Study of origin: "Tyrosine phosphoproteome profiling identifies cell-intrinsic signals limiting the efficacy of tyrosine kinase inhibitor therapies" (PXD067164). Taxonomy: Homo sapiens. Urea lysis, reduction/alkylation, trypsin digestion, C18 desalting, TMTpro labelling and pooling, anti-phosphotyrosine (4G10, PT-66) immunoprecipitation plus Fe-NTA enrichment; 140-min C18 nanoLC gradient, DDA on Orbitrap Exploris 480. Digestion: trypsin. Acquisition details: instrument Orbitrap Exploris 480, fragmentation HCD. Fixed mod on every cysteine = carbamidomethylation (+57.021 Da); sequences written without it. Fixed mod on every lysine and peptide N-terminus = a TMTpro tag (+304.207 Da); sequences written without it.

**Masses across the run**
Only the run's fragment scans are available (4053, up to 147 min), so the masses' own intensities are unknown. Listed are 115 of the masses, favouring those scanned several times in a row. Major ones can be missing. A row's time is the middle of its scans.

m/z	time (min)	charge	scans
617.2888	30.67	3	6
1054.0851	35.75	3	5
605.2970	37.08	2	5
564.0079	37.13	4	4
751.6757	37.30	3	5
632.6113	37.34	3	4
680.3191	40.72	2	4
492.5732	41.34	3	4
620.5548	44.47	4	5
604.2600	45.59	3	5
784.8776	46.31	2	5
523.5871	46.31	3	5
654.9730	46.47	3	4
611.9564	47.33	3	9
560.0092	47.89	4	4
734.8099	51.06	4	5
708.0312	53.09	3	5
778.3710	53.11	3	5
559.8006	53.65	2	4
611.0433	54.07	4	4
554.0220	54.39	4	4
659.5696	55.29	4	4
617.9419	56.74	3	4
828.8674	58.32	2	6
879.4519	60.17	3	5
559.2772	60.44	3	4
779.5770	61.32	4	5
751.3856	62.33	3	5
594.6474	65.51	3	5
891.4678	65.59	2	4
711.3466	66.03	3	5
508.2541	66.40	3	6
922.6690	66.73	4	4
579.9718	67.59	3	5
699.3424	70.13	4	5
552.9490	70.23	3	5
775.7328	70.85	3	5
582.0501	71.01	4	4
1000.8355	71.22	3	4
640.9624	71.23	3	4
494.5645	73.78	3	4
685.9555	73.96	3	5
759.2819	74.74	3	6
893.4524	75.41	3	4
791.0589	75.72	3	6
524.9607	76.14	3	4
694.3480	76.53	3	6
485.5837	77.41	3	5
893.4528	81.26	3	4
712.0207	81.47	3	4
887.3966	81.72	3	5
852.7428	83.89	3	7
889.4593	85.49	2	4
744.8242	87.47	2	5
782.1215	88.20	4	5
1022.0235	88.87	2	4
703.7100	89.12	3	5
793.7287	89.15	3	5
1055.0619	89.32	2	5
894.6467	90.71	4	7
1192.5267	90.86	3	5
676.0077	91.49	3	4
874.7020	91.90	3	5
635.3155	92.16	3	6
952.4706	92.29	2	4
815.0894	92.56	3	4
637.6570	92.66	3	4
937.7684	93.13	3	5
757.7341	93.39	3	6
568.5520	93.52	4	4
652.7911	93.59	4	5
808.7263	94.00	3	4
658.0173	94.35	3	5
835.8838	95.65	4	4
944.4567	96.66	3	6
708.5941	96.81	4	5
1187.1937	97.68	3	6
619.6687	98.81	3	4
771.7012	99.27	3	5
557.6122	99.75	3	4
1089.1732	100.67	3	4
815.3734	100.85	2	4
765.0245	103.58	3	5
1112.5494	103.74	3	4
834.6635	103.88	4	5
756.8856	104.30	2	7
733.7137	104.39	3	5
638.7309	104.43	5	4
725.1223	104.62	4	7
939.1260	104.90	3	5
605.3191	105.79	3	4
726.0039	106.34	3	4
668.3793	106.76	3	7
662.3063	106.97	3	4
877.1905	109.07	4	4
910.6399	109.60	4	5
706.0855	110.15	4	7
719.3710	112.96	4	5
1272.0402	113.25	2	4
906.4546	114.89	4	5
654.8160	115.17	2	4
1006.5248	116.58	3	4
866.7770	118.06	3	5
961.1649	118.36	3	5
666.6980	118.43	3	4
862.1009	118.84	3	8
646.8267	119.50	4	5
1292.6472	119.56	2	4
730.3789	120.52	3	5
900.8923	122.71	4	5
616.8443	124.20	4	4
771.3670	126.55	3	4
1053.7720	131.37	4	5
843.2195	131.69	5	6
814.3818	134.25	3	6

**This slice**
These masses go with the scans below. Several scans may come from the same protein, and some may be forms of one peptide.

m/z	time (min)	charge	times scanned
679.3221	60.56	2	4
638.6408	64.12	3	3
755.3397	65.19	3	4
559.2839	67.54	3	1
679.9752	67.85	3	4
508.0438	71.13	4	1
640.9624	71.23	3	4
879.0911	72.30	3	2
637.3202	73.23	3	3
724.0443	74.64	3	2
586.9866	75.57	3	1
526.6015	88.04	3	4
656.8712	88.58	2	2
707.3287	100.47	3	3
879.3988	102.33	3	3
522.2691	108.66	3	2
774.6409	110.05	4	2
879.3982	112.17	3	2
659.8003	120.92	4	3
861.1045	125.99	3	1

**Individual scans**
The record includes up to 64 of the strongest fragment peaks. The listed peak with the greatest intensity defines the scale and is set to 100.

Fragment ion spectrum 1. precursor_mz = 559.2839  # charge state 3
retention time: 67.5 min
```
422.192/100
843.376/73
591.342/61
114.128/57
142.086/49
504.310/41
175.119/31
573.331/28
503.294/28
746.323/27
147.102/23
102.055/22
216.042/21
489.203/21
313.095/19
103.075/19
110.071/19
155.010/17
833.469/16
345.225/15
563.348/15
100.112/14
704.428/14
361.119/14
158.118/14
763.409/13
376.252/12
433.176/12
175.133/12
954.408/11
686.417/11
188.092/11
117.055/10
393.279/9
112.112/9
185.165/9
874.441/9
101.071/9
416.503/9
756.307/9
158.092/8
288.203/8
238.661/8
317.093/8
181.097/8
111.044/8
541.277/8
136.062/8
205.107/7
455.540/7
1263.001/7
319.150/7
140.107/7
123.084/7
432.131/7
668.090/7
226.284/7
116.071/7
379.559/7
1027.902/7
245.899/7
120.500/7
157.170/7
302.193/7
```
Candidate: AQSLEPY(ph)GTGLR, 0.99
Peak annotations: 101.07 (immonium Q) | 102.06 (immonium E) | 158.09 (y1-NH3) | 175.12 (y1) | 216.04 (immonium Y(ph)) | 288.20 (y2) | 345.23 (y3) | 376.25 (b1) | 422.19 (y7²⁺) | 503.29 (y5) | 504.31 (b2) | 563.35 (a3) | 573.33 (b3-H2O) | 591.34 (b3) | 686.42 (b4-H2O) | 704.43 (b4) | 746.32 (y6) | 833.47 (b5) | 843.38 (y7) | 954.41 (y8-H2O)

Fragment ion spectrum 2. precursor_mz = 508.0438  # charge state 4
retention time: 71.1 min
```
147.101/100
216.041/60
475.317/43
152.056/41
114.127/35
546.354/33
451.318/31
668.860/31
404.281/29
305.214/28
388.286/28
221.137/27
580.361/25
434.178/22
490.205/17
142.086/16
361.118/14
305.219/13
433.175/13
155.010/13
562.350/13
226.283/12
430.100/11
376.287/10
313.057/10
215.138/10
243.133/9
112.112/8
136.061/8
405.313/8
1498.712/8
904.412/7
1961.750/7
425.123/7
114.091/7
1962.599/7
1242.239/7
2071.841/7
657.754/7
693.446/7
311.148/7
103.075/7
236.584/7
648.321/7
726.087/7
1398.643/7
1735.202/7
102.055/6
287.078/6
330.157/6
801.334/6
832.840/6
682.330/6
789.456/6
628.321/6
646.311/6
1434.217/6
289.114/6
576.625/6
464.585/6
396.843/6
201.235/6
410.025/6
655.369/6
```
Candidate: VAAY(ph)DKLEK, 0.99
Peak annotations: 102.06 (immonium E) | 216.04 (immonium Y(ph)) | 305.21 (tag ion) | 376.29 (a1) | 404.28 (b1) | 430.10 (int. AY(ph)D) | 451.32 (y1) | 475.32 (b2) | 546.35 (b3) | 562.35 (y2-H2O) | 580.36 (y2) | 668.86 (b6²⁺) | 693.45 (y3) | 904.41 (b5)

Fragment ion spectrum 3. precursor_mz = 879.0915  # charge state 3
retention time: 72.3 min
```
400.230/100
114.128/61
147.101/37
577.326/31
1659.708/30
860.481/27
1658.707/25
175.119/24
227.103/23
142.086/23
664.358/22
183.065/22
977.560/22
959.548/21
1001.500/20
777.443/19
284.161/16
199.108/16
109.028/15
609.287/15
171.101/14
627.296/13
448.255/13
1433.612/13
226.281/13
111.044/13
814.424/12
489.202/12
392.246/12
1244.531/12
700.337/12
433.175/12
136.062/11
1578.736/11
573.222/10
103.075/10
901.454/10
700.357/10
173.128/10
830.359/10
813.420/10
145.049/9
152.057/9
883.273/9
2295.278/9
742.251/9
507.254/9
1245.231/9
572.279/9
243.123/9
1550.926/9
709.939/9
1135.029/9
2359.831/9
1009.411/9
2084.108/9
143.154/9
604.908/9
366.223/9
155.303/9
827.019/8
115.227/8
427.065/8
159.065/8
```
Candidate: SGQSLTVPESTY(ph)TSIQGDPQR, 0.99
Peak annotations: 175.12 (y1) | 392.25 (b1) | 400.23 (y3) | 572.28 (y5) | 577.33 (b3) | 664.36 (b4) | 700.34 (y6) | 777.44 (b5) | 813.42 (y7) | 860.48 (b6-H2O) | 959.55 (b7-H2O) | 977.56 (b7) | 1001.50 (y9) | 1244.53 (y10) | 1658.71 (y14) | 1659.71 (y14+i)

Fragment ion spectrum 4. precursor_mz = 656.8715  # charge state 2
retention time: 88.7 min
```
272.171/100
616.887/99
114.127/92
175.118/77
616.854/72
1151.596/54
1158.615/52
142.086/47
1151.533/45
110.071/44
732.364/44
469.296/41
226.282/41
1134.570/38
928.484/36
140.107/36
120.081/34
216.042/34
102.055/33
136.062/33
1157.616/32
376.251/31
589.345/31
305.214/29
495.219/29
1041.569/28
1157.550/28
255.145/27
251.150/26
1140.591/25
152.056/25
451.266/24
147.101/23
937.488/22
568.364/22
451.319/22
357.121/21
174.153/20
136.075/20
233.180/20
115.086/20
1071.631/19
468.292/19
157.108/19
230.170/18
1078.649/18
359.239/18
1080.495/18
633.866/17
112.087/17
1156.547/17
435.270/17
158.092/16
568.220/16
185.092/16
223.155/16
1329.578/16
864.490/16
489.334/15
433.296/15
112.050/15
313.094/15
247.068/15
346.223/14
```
Candidate: ALY(ph)PVIPR, 0.99
Peak annotations: 112.09 (immonium R-NH3) | 136.08 (immonium Y) | 157.11 (y1-H2O) | 158.09 (y1-NH3) | 175.12 (y1) | 216.04 (immonium Y(ph)) | 255.15 (y2-NH3) | 272.17 (y2) | 305.21 (tag ion) | 376.25 (b1) | 489.33 (b2) | 732.36 (b3) | 928.48 (b5) | 937.49 (y7) | 1041.57 (b6)

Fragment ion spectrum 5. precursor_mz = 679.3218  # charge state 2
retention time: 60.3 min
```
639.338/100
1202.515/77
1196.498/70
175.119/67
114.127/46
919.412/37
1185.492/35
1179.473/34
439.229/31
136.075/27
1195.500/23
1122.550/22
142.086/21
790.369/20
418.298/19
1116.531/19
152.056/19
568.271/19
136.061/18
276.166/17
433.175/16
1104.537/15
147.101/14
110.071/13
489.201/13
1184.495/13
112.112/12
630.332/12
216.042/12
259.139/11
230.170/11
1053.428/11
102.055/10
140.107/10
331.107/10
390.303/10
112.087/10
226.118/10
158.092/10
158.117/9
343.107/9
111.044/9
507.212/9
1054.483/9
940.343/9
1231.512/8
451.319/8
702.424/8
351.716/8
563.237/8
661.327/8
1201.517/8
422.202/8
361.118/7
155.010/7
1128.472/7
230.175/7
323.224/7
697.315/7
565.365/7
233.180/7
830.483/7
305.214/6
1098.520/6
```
Candidate: LY(ph)EEYTR, 0.99
Peak annotations: 102.06 (immonium E) | 112.09 (immonium R-NH3) | 136.08 (immonium Y) | 158.09 (y1-NH3) | 175.12 (y1) | 216.04 (immonium Y(ph)) | 259.14 (y2-NH3) | 276.17 (y2) | 305.21 (tag ion) | 390.30 (a1) | 418.30 (b1) | 422.20 (y3-NH3) | 439.23 (y3) | 568.27 (y4) | 630.33 (parent-H3PO4²⁺) | 661.33 (b2) | 697.32 (y5) | 790.37 (b3) | 919.41 (b4) | 940.34 (y6)

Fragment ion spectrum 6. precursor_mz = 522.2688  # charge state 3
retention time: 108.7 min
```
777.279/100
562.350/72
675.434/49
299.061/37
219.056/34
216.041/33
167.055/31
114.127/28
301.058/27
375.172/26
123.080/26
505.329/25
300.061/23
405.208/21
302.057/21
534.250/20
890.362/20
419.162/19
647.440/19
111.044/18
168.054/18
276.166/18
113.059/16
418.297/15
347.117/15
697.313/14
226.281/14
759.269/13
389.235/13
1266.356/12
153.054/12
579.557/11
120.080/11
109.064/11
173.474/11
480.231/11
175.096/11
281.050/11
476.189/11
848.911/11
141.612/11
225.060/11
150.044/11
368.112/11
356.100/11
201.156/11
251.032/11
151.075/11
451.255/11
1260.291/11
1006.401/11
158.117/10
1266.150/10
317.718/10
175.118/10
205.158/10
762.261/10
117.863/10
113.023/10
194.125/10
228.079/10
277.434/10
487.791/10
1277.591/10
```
Candidate: ISGLIY(ph)EETR, 0.99
Peak annotations: 175.12 (y1) | 216.04 (immonium Y(ph)) | 276.17 (y2) | 405.21 (y3) | 418.30 (b1) | 505.33 (b2) | 534.25 (y4) | 562.35 (b3) | 647.44 (a4) | 675.43 (b4) | 759.27 (y5-H2O) | 777.28 (y5) | 890.36 (y6)

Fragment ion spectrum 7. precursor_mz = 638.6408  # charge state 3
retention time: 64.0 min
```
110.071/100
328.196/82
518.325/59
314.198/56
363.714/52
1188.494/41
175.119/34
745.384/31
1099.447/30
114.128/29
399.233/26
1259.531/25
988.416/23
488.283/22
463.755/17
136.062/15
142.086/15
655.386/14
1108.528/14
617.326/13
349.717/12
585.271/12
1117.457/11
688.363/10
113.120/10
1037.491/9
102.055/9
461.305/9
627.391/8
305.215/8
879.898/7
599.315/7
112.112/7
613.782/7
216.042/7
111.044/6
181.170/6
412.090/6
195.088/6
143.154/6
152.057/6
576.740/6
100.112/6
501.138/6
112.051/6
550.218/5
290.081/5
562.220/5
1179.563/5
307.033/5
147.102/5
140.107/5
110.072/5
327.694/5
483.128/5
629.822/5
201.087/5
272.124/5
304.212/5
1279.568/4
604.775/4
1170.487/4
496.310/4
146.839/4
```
Candidate: VGGHAAEY(ph)GAEALER, 0.99
Peak annotations: 102.06 (immonium E) | 110.07 (immonium H) | 175.12 (y1) | 195.09 (int. GH) | 201.09 (int. AE) | 216.04 (immonium Y(ph)) | 272.12 (int. AAE) | 305.22 (tag ion) | 328.20 (b4²⁺) | 363.71 (b5²⁺) | 399.23 (b6²⁺) | 461.31 (b2) | 463.76 (b7²⁺) | 488.28 (y4) | 501.14 (int. AEY(ph)G) | 518.33 (b3) | 585.27 (b8²⁺) | 599.32 (y5-H2O) | 604.78 (b9-H2O²⁺) | 613.78 (b9²⁺) | 617.33 (y5) | 627.39 (a4) | 655.39 (b4) | 688.36 (y6) | 745.38 (y7) | 988.42 (y8) | 1099.45 (y9-H2O) | 1117.46 (y9) | 1170.49 (y10-H2O) | 1188.49 (y10) | 1259.53 (y11) | 1279.57 (b10-H2O)

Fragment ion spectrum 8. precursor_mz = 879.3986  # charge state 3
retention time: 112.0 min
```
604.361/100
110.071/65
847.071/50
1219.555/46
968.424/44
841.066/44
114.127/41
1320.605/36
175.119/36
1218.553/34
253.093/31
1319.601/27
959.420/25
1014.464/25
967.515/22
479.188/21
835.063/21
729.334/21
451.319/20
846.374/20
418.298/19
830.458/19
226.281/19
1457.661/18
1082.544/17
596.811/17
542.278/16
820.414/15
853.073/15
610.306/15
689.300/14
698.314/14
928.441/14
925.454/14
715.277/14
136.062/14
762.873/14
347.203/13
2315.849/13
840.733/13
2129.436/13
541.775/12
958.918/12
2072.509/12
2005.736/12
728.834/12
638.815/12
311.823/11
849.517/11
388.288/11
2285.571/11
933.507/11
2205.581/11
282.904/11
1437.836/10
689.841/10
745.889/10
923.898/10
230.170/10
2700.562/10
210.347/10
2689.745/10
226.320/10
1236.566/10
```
Candidate: IADPEHDHTGFLT(ph)EY(ph)VATR, 0.98
Peak annotations: 110.07 (immonium H) | 175.12 (y1) | 347.20 (y3) | 418.30 (b1) | 479.19 (int. DPEH) | 541.78 (b7²⁺) | 542.28 (b7²⁺+i) | 604.36 (b3) | 610.31 (b8²⁺) | 689.30 (y5) | 728.83 (y12-H3PO4²⁺) | 762.87 (b11²⁺) | 830.46 (b5) | 925.45 (b14-H3PO4²⁺) | 967.52 (b6) | 1014.46 (y8-H3PO4) | 1082.54 (b7) | 1218.55 (y10-H3PO4) | 1219.56 (y10-H3PO4+i) | 1319.60 (y11-H3PO4) | 1320.61 (y11-H3PO4+i)

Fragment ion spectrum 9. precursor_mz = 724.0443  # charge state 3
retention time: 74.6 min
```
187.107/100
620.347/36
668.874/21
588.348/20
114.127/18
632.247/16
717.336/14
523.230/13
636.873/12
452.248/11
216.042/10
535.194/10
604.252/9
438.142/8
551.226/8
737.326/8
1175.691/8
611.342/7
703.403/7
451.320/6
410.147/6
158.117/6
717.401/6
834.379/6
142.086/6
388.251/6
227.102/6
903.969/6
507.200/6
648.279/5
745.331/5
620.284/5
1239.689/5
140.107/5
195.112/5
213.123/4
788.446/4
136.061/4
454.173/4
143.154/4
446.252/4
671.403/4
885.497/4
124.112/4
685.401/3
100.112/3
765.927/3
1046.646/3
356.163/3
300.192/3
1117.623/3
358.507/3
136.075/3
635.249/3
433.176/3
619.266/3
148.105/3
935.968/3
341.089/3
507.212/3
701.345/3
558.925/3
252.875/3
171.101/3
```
Candidate: M(ox)PEKEPPPPY(ph)LPA, 0.99
Peak annotations: 136.08 (immonium Y) | 187.11 (y2) | 195.11 (int. PP) | 216.04 (immonium Y(ph)) | 227.10 (int. PE) | 300.19 (y3) | 341.09 (int. PY(ph)) | 438.14 (int. PPY(ph)) | 452.25 (b1) | 454.17 (int. PY(ph)L) | 535.19 (int. PPPY(ph)) | 551.23 (int. PPY(ph)L) | 611.34 (b5-H2O²⁺) | 620.35 (b5²⁺) | 632.25 (int. PPPPY(ph)) | 648.28 (int. PPPY(ph)L) | 668.87 (b6²⁺) | 717.40 (b7²⁺) | 737.33 (y6) | 745.33 (int. PPPPY(ph)L) | 765.93 (b8²⁺) | 788.45 (int. PEKE) | 834.38 (y7) | 885.50 (int. PEKEP) | 935.97 (b10²⁺) | 1046.65 (b4-CH4SO) | 1175.69 (b5-CH4SO) | 1239.69 (b5)

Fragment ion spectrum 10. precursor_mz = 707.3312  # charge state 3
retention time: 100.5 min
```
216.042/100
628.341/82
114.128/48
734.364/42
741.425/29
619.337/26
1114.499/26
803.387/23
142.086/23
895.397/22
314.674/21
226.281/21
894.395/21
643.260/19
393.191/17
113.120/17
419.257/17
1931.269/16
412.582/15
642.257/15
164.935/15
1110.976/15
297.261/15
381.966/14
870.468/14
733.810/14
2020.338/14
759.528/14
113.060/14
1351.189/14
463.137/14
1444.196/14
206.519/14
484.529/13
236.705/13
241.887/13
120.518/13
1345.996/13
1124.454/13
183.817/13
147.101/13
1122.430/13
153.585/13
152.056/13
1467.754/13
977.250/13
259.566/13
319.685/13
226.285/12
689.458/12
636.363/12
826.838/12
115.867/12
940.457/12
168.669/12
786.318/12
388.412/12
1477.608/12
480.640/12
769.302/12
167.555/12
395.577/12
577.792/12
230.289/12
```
Candidate: NAEDCLY(ph)ELPENIR, 0.99
Peak annotations: 216.04 (immonium Y(ph)) | 314.67 (y5²⁺) | 419.26 (b1) | 619.34 (b3) | 628.34 (y5) | 734.36 (b4) | 741.43 (y6) | 870.47 (y7) | 894.40 (b5) | 895.40 (b5+i)

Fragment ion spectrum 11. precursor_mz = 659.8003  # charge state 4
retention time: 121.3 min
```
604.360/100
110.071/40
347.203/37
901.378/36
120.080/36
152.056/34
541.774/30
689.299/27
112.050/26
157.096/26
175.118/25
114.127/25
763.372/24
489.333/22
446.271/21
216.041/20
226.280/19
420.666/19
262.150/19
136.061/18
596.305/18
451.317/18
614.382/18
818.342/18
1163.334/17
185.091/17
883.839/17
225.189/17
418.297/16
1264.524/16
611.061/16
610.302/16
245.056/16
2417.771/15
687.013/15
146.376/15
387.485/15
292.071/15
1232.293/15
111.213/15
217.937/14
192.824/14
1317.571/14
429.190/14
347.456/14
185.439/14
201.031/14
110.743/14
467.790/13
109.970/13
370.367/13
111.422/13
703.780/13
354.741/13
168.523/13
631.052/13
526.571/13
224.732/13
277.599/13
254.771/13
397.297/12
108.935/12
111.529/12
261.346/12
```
The same neutral mass as scan 8, at another charge, but 9 min later. Recurring here: that scan's b1, b3, b7²⁺, b8²⁺, y1, y3 and y5.
Candidate: IADPEHDHTGFLT(ph)EY(ph)VATR, 0.95
Peak annotations: 110.07 (immonium H) | 120.08 (immonium F) | 175.12 (y1) | 216.04 (immonium Y(ph)) | 347.20 (y3) | 418.30 (b1) | 446.27 (y4) | 489.33 (b2) | 541.77 (b7²⁺) | 604.36 (b3) | 610.30 (b8²⁺) | 689.30 (y5) | 818.34 (y6) | 901.38 (y7-H3PO4)

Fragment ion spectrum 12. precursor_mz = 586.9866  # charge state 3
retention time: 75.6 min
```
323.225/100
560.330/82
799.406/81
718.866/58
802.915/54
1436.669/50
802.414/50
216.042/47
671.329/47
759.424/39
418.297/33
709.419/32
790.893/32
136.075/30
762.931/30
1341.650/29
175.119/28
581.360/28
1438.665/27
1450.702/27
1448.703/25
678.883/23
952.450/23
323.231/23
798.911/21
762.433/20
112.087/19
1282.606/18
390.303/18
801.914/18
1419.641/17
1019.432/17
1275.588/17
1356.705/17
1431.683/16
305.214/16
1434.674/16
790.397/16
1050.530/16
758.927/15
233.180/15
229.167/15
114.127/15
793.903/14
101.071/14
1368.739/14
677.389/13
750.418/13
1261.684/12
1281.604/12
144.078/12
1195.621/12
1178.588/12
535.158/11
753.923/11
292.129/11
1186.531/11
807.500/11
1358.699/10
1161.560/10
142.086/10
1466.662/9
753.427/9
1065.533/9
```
Candidate: LYQT(ph)FKDR, 0.98
Peak annotations: 101.07 (immonium Q) | 112.09 (immonium R-NH3) | 136.08 (immonium Y) | 175.12 (y1) | 305.21 (tag ion) | 390.30 (a1) | 418.30 (b1) | 581.36 (b2) | 671.33 (y7²⁺) | 709.42 (b3) | 1050.53 (y5) | 1161.56 (y6-NH3) | 1178.59 (y6) | 1341.65 (y7)

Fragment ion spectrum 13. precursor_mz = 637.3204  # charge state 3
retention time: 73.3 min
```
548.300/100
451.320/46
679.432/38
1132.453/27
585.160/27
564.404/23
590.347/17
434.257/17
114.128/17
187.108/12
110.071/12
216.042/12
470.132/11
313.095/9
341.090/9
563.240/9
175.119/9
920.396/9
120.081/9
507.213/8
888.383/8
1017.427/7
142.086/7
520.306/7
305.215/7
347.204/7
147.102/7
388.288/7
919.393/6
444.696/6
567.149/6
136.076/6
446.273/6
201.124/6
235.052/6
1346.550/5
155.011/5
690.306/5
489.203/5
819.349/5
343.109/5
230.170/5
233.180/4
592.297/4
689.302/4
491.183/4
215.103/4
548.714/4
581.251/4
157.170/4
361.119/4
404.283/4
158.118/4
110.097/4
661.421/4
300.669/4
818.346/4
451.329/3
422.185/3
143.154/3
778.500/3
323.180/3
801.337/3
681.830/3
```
Candidate: ENPY(ph)EDVDLK, 0.99
Peak annotations: 136.08 (immonium Y) | 187.11 (int. DV-CO) | 215.10 (int. DV) | 216.04 (immonium Y(ph)) | 305.22 (tag ion) | 313.10 (int. PY(ph)-CO) | 341.09 (int. PY(ph)) | 434.26 (b1) | 451.32 (y1) | 470.13 (int. PY(ph)E) | 520.31 (a2) | 548.30 (b2) | 564.40 (y2) | 585.16 (int. PY(ph)ED) | 661.42 (y3-H2O) | 679.43 (y3) | 681.83 (y8²⁺) | 778.50 (y4) | 888.38 (b4) | 1017.43 (b5) | 1132.45 (b6) | 1346.55 (b8)

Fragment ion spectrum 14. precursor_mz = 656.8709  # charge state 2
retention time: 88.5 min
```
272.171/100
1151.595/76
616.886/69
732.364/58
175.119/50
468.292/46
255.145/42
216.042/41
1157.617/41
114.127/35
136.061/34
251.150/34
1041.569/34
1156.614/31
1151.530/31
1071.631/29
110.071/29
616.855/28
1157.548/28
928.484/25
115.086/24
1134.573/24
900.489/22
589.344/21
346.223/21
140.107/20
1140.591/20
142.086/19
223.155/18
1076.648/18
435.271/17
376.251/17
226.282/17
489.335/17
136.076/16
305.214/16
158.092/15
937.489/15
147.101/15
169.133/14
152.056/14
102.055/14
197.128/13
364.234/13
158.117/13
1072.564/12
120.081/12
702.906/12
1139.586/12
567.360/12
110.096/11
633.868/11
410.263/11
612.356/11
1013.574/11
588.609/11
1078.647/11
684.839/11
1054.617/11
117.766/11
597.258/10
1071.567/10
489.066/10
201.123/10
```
Same precursor as scan 4 and at about the same time. Shared peaks include that scan's b1, b2, b3, b5, b6, y1, y2 and y7.
Candidate: ALY(ph)PVIPR, 0.99
Peak annotations: 136.08 (immonium Y) | 158.09 (y1-NH3) | 175.12 (y1) | 216.04 (immonium Y(ph)) | 255.15 (y2-NH3) | 272.17 (y2) | 305.21 (tag ion) | 376.25 (b1) | 489.34 (b2) | 732.36 (b3) | 900.49 (a5) | 928.48 (b5) | 937.49 (y7) | 1013.57 (a6) | 1041.57 (b6)

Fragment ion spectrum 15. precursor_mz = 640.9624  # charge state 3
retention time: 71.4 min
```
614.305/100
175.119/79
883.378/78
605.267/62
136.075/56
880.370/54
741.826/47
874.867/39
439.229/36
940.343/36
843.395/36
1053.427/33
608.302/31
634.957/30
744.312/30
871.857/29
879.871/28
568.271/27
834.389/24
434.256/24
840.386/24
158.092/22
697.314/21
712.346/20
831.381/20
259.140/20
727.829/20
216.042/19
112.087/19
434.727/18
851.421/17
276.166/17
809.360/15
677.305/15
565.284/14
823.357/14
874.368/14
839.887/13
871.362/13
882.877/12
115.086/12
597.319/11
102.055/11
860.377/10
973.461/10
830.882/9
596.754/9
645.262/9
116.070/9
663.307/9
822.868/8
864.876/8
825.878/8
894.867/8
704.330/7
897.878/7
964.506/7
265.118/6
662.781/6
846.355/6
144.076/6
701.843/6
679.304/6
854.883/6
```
Against scan 5, this peptide measures about 563.24 Da heavier. The peaks in common include scan 5's y1, y2, y3, y4, y5 and y6.
Candidate: EYDRLY(ph)EEYTR, 0.99
Peak annotations: 102.06 (immonium E) | 112.09 (immonium R-NH3) | 136.08 (immonium Y) | 158.09 (y1-NH3) | 175.12 (y1) | 216.04 (immonium Y(ph)) | 259.14 (y2-NH3) | 265.12 (int. YT) | 276.17 (y2) | 434.26 (b1) | 434.73 (b4²⁺) | 439.23 (y3) | 568.27 (y4) | 596.75 (y8-NH3²⁺) | 597.32 (b2) | 605.27 (y8²⁺) | 608.30 (parent-H3PO4³⁺) | 634.96 (parent-H2O³⁺) | 662.78 (y9²⁺) | 677.31 (b7²⁺) | 679.30 (y5-H2O) | 697.31 (y5) | 712.35 (b3) | 741.83 (b8²⁺) | 744.31 (y10²⁺) | 823.36 (b9²⁺) | 851.42 (b4-NH3) | 864.88 (b10-H2O²⁺) | 940.34 (y6) | 964.51 (b5-NH3) | 1053.43 (y7)

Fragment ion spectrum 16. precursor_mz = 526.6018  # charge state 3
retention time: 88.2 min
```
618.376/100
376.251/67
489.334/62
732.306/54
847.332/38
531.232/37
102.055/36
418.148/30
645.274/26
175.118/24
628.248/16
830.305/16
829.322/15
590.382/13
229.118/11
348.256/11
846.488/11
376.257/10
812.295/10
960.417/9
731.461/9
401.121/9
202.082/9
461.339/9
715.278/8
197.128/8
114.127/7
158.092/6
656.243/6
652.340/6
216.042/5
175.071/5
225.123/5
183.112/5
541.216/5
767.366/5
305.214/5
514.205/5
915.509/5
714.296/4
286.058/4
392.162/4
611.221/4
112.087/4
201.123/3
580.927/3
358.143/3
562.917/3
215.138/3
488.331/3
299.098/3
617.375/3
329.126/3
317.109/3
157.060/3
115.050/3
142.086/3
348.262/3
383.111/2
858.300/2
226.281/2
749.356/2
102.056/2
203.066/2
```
Candidate: ALELDSNLY(ph)R, 0.99
Peak annotations: 102.06 (immonium E) | 112.09 (immonium R-NH3) | 158.09 (y1-NH3) | 175.07 (int. DS-CO) | 175.12 (y1) | 201.12 (int. LD-CO) | 202.08 (int. SN) | 203.07 (int. DS) | 216.04 (immonium Y(ph)) | 229.12 (int. LD) | 299.10 (int. DSN-H2O) | 305.21 (tag ion) | 317.11 (int. DSN) | 348.26 (a1) | 358.14 (y5-NH3²⁺) | 376.25 (b1) | 401.12 (y2-NH3) | 418.15 (y2) | 461.34 (a2) | 489.33 (b2) | 514.21 (y3-NH3) | 531.23 (y3) | 590.38 (a3) | 618.38 (b3) | 628.25 (y4-NH3) | 645.27 (y4) | 714.30 (y5-H2O) | 715.28 (y5-NH3) | 731.46 (b4) | 732.31 (y5) | 829.32 (y6-H2O) | 830.31 (y6-NH3) | 846.49 (b5) | 847.33 (y6) | 915.51 (b6-H2O) | 960.42 (y7)

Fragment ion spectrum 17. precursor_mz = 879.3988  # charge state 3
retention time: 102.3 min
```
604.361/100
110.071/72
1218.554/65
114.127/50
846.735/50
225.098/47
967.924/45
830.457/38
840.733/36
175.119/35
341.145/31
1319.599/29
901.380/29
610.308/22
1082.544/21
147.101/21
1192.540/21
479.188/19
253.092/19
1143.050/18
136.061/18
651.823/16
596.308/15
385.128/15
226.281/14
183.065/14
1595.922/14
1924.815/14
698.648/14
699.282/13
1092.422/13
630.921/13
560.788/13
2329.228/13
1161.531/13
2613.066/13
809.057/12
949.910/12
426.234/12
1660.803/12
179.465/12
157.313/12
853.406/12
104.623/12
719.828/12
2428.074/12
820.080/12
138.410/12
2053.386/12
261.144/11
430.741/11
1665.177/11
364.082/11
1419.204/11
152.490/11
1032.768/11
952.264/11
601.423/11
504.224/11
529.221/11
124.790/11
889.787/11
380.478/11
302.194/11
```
Same precursor as scan 8, but 10 min earlier. A modification may sit on another residue here, which would move the fragments between the two sites. Recurring here: scan 8's b3, b5, b7, b8²⁺ and y1.
Candidate: IADPEHDHTGFLTEY(ph)VAT(ph)R, 0.50 / IADPEHDHTGFLT(ph)EY(ph)VATR, 0.35
Peak annotations for the leading candidate: 110.07 (immonium H) | 175.12 (y1) | 225.10 (int. HD-CO) | 253.09 (int. HD) | 479.19 (int. DPEH) | 604.36 (b3) | 610.31 (b8²⁺) | 651.82 (b9-H2O²⁺) | 830.46 (b5) | 846.74 (parent-H3PO4³⁺) | 901.38 (y7-H3PO4) | 967.92 (y16-H3PO4²⁺) | 1082.54 (b7) | 1161.53 (y9-H3PO4) | 1218.55 (y10-H3PO4) | 1319.60 (y11-H3PO4)

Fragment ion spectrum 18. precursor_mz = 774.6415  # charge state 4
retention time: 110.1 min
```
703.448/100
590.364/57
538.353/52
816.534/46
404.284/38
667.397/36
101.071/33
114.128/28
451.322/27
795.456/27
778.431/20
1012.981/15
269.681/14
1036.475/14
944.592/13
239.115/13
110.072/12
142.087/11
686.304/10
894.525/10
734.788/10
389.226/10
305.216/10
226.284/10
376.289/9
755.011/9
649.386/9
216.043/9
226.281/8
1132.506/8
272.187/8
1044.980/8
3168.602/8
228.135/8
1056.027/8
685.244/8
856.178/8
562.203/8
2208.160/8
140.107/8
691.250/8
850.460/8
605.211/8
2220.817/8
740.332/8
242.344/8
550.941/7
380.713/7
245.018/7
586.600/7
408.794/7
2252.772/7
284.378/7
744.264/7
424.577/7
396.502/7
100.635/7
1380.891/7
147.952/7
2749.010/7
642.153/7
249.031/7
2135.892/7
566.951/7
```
Candidate: VWLLQQY(ph)SGM(ox)THEDIVQESK, 0.75 / VWLLQQYS(ph)GM(ox)THEDIVQESK, 0.10 / VWLLQQYSGM(ox)T(ph)HEDIVQESK, 0.10
Peak annotations for the leading candidate: 101.07 (immonium Q) | 110.07 (immonium H) | 216.04 (immonium Y(ph)) | 228.14 (int. VQ) | 239.12 (int. TH) | 269.68 (y2²⁺) | 305.22 (tag ion) | 376.29 (a1) | 389.23 (y4-H2O²⁺) | 404.28 (b1) | 451.32 (y1) | 538.35 (y2) | 590.36 (b2) | 649.39 (y3-H2O) | 667.40 (y3) | 703.45 (b3) | 778.43 (y4-NH3) | 795.46 (y4) | 816.53 (b4) | 894.53 (y5) | 944.59 (b5) | 1044.98 (b14²⁺)

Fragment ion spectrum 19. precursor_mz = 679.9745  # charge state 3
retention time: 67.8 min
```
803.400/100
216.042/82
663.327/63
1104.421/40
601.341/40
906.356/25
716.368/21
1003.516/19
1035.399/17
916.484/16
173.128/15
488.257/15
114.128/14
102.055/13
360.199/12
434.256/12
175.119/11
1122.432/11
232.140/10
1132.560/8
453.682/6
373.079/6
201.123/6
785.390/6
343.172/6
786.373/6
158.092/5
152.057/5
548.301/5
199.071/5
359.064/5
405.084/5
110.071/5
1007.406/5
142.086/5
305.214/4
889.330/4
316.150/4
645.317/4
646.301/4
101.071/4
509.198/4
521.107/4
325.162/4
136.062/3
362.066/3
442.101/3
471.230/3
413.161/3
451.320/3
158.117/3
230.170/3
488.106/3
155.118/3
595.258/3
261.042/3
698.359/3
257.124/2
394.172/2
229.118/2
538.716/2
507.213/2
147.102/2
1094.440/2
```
Candidate: ENDY(ph)ESISDLQQGR, 0.99
Peak annotations: 101.07 (immonium Q) | 102.06 (immonium E) | 158.09 (y1-NH3) | 173.13 (int. SI-CO) | 175.12 (y1) | 201.12 (int. SI) | 216.04 (immonium Y(ph)) | 229.12 (int. DL) | 232.14 (y2) | 257.12 (int. QQ) | 305.21 (tag ion) | 316.15 (int. ISD) | 343.17 (y3-NH3) | 359.06 (int. DY(ph)) | 360.20 (y3) | 373.08 (int. Y(ph)E) | 434.26 (b1) | 471.23 (y4-NH3) | 488.11 (int. DY(ph)E) | 488.26 (y4) | 548.30 (b2) | 601.34 (y5) | 645.32 (b3-H2O) | 646.30 (b3-NH3) | 663.33 (b3) | 698.36 (y6-H2O) | 716.37 (y6) | 785.39 (y7-H2O) | 786.37 (y7-NH3) | 803.40 (y7) | 889.33 (b4-NH3) | 906.36 (b4) | 916.48 (y8) | 1003.52 (y9) | 1007.41 (a5) | 1035.40 (b5) | 1094.44 (a6) | 1104.42 (b6-H2O) | 1122.43 (b6) | 1132.56 (y10)

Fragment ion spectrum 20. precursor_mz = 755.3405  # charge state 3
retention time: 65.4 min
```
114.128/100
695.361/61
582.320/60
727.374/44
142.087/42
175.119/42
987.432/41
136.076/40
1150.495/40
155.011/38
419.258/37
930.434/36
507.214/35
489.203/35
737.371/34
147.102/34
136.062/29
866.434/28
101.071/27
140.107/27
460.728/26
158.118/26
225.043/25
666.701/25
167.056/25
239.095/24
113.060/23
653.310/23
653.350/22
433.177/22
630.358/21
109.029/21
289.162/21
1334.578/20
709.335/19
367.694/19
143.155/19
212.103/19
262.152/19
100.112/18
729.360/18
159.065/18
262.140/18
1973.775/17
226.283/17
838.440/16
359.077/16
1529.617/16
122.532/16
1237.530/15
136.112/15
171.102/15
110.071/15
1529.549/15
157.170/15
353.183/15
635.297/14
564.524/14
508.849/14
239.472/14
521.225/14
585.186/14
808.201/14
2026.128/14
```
Candidate: NYM(ox)SNPSYNY(ph)EIVNR, 0.98
Peak annotations: 136.08 (immonium Y) | 175.12 (y1) | 289.16 (y2) | 419.26 (b1) | 582.32 (b2) | 630.36 (y5) | 729.36 (b3) | 866.43 (b5-CH4SO) | 930.43 (b5) | 987.43 (y7) | 1150.50 (y8) | 1237.53 (y9) | 1334.58 (y10)

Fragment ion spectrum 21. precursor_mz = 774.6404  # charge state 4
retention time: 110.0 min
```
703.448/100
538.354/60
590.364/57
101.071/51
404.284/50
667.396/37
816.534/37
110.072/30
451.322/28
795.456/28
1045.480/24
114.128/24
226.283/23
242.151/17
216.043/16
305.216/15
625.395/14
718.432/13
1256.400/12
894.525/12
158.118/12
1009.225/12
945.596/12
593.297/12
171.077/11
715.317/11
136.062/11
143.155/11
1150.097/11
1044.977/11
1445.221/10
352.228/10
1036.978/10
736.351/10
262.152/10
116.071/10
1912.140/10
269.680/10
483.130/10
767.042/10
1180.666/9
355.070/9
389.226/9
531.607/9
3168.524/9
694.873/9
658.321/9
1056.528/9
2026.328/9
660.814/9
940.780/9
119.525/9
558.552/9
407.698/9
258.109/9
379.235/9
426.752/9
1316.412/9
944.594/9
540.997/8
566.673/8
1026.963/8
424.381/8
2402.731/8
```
Candidate: VWLLQQY(ph)SGM(ox)THEDIVQESK, 0.85 / VWLLQQYS(ph)GM(ox)THEDIVQESK, 0.10 / VWLLQQYSGM(ox)T(ph)HEDIVQESK, 0.05
Peak annotations for the leading candidate: 101.07 (immonium Q) | 110.07 (immonium H) | 216.04 (immonium Y(ph)) | 242.15 (int. LQ) | 258.11 (int. QE) | 269.68 (y2²⁺) | 305.22 (tag ion) | 389.23 (y4-H2O²⁺) | 404.28 (b1) | 451.32 (y1) | 538.35 (y2) | 590.36 (b2) | 667.40 (y3) | 694.87 (y9²⁺) | 703.45 (b3) | 795.46 (y4) | 816.53 (b4) | 894.53 (y5) | 944.59 (b5) | 1044.98 (b14²⁺) | 1045.48 (b14²⁺+i)

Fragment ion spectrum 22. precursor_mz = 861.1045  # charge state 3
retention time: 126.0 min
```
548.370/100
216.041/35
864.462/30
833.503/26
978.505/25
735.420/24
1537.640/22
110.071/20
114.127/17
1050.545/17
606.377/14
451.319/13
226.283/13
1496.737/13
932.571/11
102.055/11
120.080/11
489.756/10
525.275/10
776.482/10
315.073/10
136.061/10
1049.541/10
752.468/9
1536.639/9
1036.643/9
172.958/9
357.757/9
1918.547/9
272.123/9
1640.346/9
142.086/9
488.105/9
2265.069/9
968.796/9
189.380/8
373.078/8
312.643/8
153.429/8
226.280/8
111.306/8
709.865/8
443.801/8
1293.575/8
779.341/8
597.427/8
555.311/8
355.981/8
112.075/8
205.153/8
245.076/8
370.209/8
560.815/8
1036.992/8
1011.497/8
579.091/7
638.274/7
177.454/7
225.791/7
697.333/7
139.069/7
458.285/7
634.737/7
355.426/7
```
Candidate: STLEENAY(ph)EDIVGDLPK, 0.99
Peak annotations: 102.06 (immonium E) | 216.04 (immonium Y(ph)) | 272.12 (int. VGD) | 451.32 (y1) | 488.11 (int. Y(ph)ED) | 548.37 (y2) | 606.38 (b3) | 735.42 (b4) | 776.48 (y4) | 833.50 (y5) | 864.46 (b5) | 932.57 (y6) | 978.51 (b6) | 1049.54 (b7) | 1536.64 (b10)

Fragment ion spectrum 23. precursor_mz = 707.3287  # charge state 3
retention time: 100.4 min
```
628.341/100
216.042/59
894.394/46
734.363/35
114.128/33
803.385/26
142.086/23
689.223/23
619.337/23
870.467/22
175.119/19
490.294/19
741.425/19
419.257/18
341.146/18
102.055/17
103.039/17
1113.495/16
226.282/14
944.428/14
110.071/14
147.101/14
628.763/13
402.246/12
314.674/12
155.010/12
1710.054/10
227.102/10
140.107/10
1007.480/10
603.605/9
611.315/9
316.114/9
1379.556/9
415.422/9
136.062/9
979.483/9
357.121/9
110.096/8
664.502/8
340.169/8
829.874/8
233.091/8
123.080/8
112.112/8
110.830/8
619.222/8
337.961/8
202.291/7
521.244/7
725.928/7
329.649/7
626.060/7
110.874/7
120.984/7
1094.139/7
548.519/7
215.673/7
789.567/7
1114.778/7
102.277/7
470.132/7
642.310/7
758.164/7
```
The same precursor as scan 10 and at about the same time. The peaks in common include scan 10's b1, b3, b4, b5, y5, y5²⁺, y6 and y7.
Candidate: NAEDCLY(ph)ELPENIR, 0.99
Peak annotations: 102.06 (immonium E) | 175.12 (y1) | 216.04 (immonium Y(ph)) | 314.67 (y5²⁺) | 316.11 (int. AED) | 341.15 (int. PEN) | 402.25 (y3) | 419.26 (b1) | 490.29 (b2) | 611.32 (y5-NH3) | 619.34 (b3) | 628.34 (y5) | 734.36 (b4) | 741.43 (y6) | 870.47 (y7) | 894.39 (b5) | 979.48 (a6) | 1007.48 (b6) | 1113.50 (y8) | 1379.56 (b8)

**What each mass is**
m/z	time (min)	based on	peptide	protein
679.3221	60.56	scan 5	LY(ph)EEYTR	PIK3R1 (or a close relative)
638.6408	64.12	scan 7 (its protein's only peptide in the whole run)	VGGHAAEY(ph)GAEALER	HBA of Bos taurus (or a close relative), a contaminant (rests on one peptide)
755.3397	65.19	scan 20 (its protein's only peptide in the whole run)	NYM(ox)SNPSYNY(ph)EIVNR	DYNC1H1 (rests on one peptide)
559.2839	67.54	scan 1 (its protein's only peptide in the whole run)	AQSLEPY(ph)GTGLR	KANK2 (rests on one peptide)
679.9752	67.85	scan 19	ENDY(ph)ESISDLQQGR	PAG1
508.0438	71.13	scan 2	VAAY(ph)DKLEK	MYH9
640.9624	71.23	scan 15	EYDRLY(ph)EEYTR	PIK3R1 (or a close relative)
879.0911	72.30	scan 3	SGQSLTVPESTY(ph)TSIQGDPQR	PAG1
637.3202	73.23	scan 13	ENPY(ph)EDVDLK	DENND2B
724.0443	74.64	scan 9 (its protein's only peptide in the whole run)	M(ox)PEKEPPPPY(ph)LPA	LAPTM4A (rests on one peptide)
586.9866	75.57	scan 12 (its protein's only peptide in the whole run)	LYQT(ph)FKDR	OFD1 (rests on one peptide)
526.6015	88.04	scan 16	ALELDSNLY(ph)R	MYH9
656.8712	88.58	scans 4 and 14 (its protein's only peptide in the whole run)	ALY(ph)PVIPR	PNPT1 (rests on one peptide)
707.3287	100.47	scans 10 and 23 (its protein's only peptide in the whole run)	NAEDCLY(ph)ELPENIR	C9orf78 (rests on one peptide)
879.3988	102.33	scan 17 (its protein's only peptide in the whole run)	IADPEHDHTGFLTEY(ph)VAT(ph)R (site uncertain)	MAPK3 (rests on one peptide)
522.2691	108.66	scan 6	ISGLIY(ph)EETR	H4C1
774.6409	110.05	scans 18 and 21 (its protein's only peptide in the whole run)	VWLLQQY(ph)SGM(ox)THEDIVQESK (site uncertain)	ZC3H7B (rests on one peptide)
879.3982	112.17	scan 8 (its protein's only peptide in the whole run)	IADPEHDHTGFLT(ph)EY(ph)VATR	MAPK3 (rests on one peptide)
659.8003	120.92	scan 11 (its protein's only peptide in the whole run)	IADPEHDHTGFLT(ph)EY(ph)VATR	MAPK3 (rests on one peptide)
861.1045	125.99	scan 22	STLEENAY(ph)EDIVGDLPK	DENND2B

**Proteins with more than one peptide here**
- Scans 2 and 16: 2 peptides of Myosin-9 (MYH9, P35579). These scans cover residues 746-755 and 1405-1413 of its 1960 residues.
- Scans 3 and 19: 2 peptides of Phosphoprotein associated with glycosphingolipid-enriched microdomains 1 (PAG1, Q9NWQ8). These scans cover residues 330-350 and 414-427 of its 432 residues.
- Scans 5 and 15: 2 peptides of Phosphatidylinositol 3-kinase regulatory subunit alpha (PIK3R1, P27986). These scans cover residues 462-472 of its 724 residues. Each could also come from a close relative.
- Scans 13 and 22: 2 peptides of DENN domain-containing protein 2B (DENND2B, P78524). These scans cover residues 481-507 of its 1137 residues.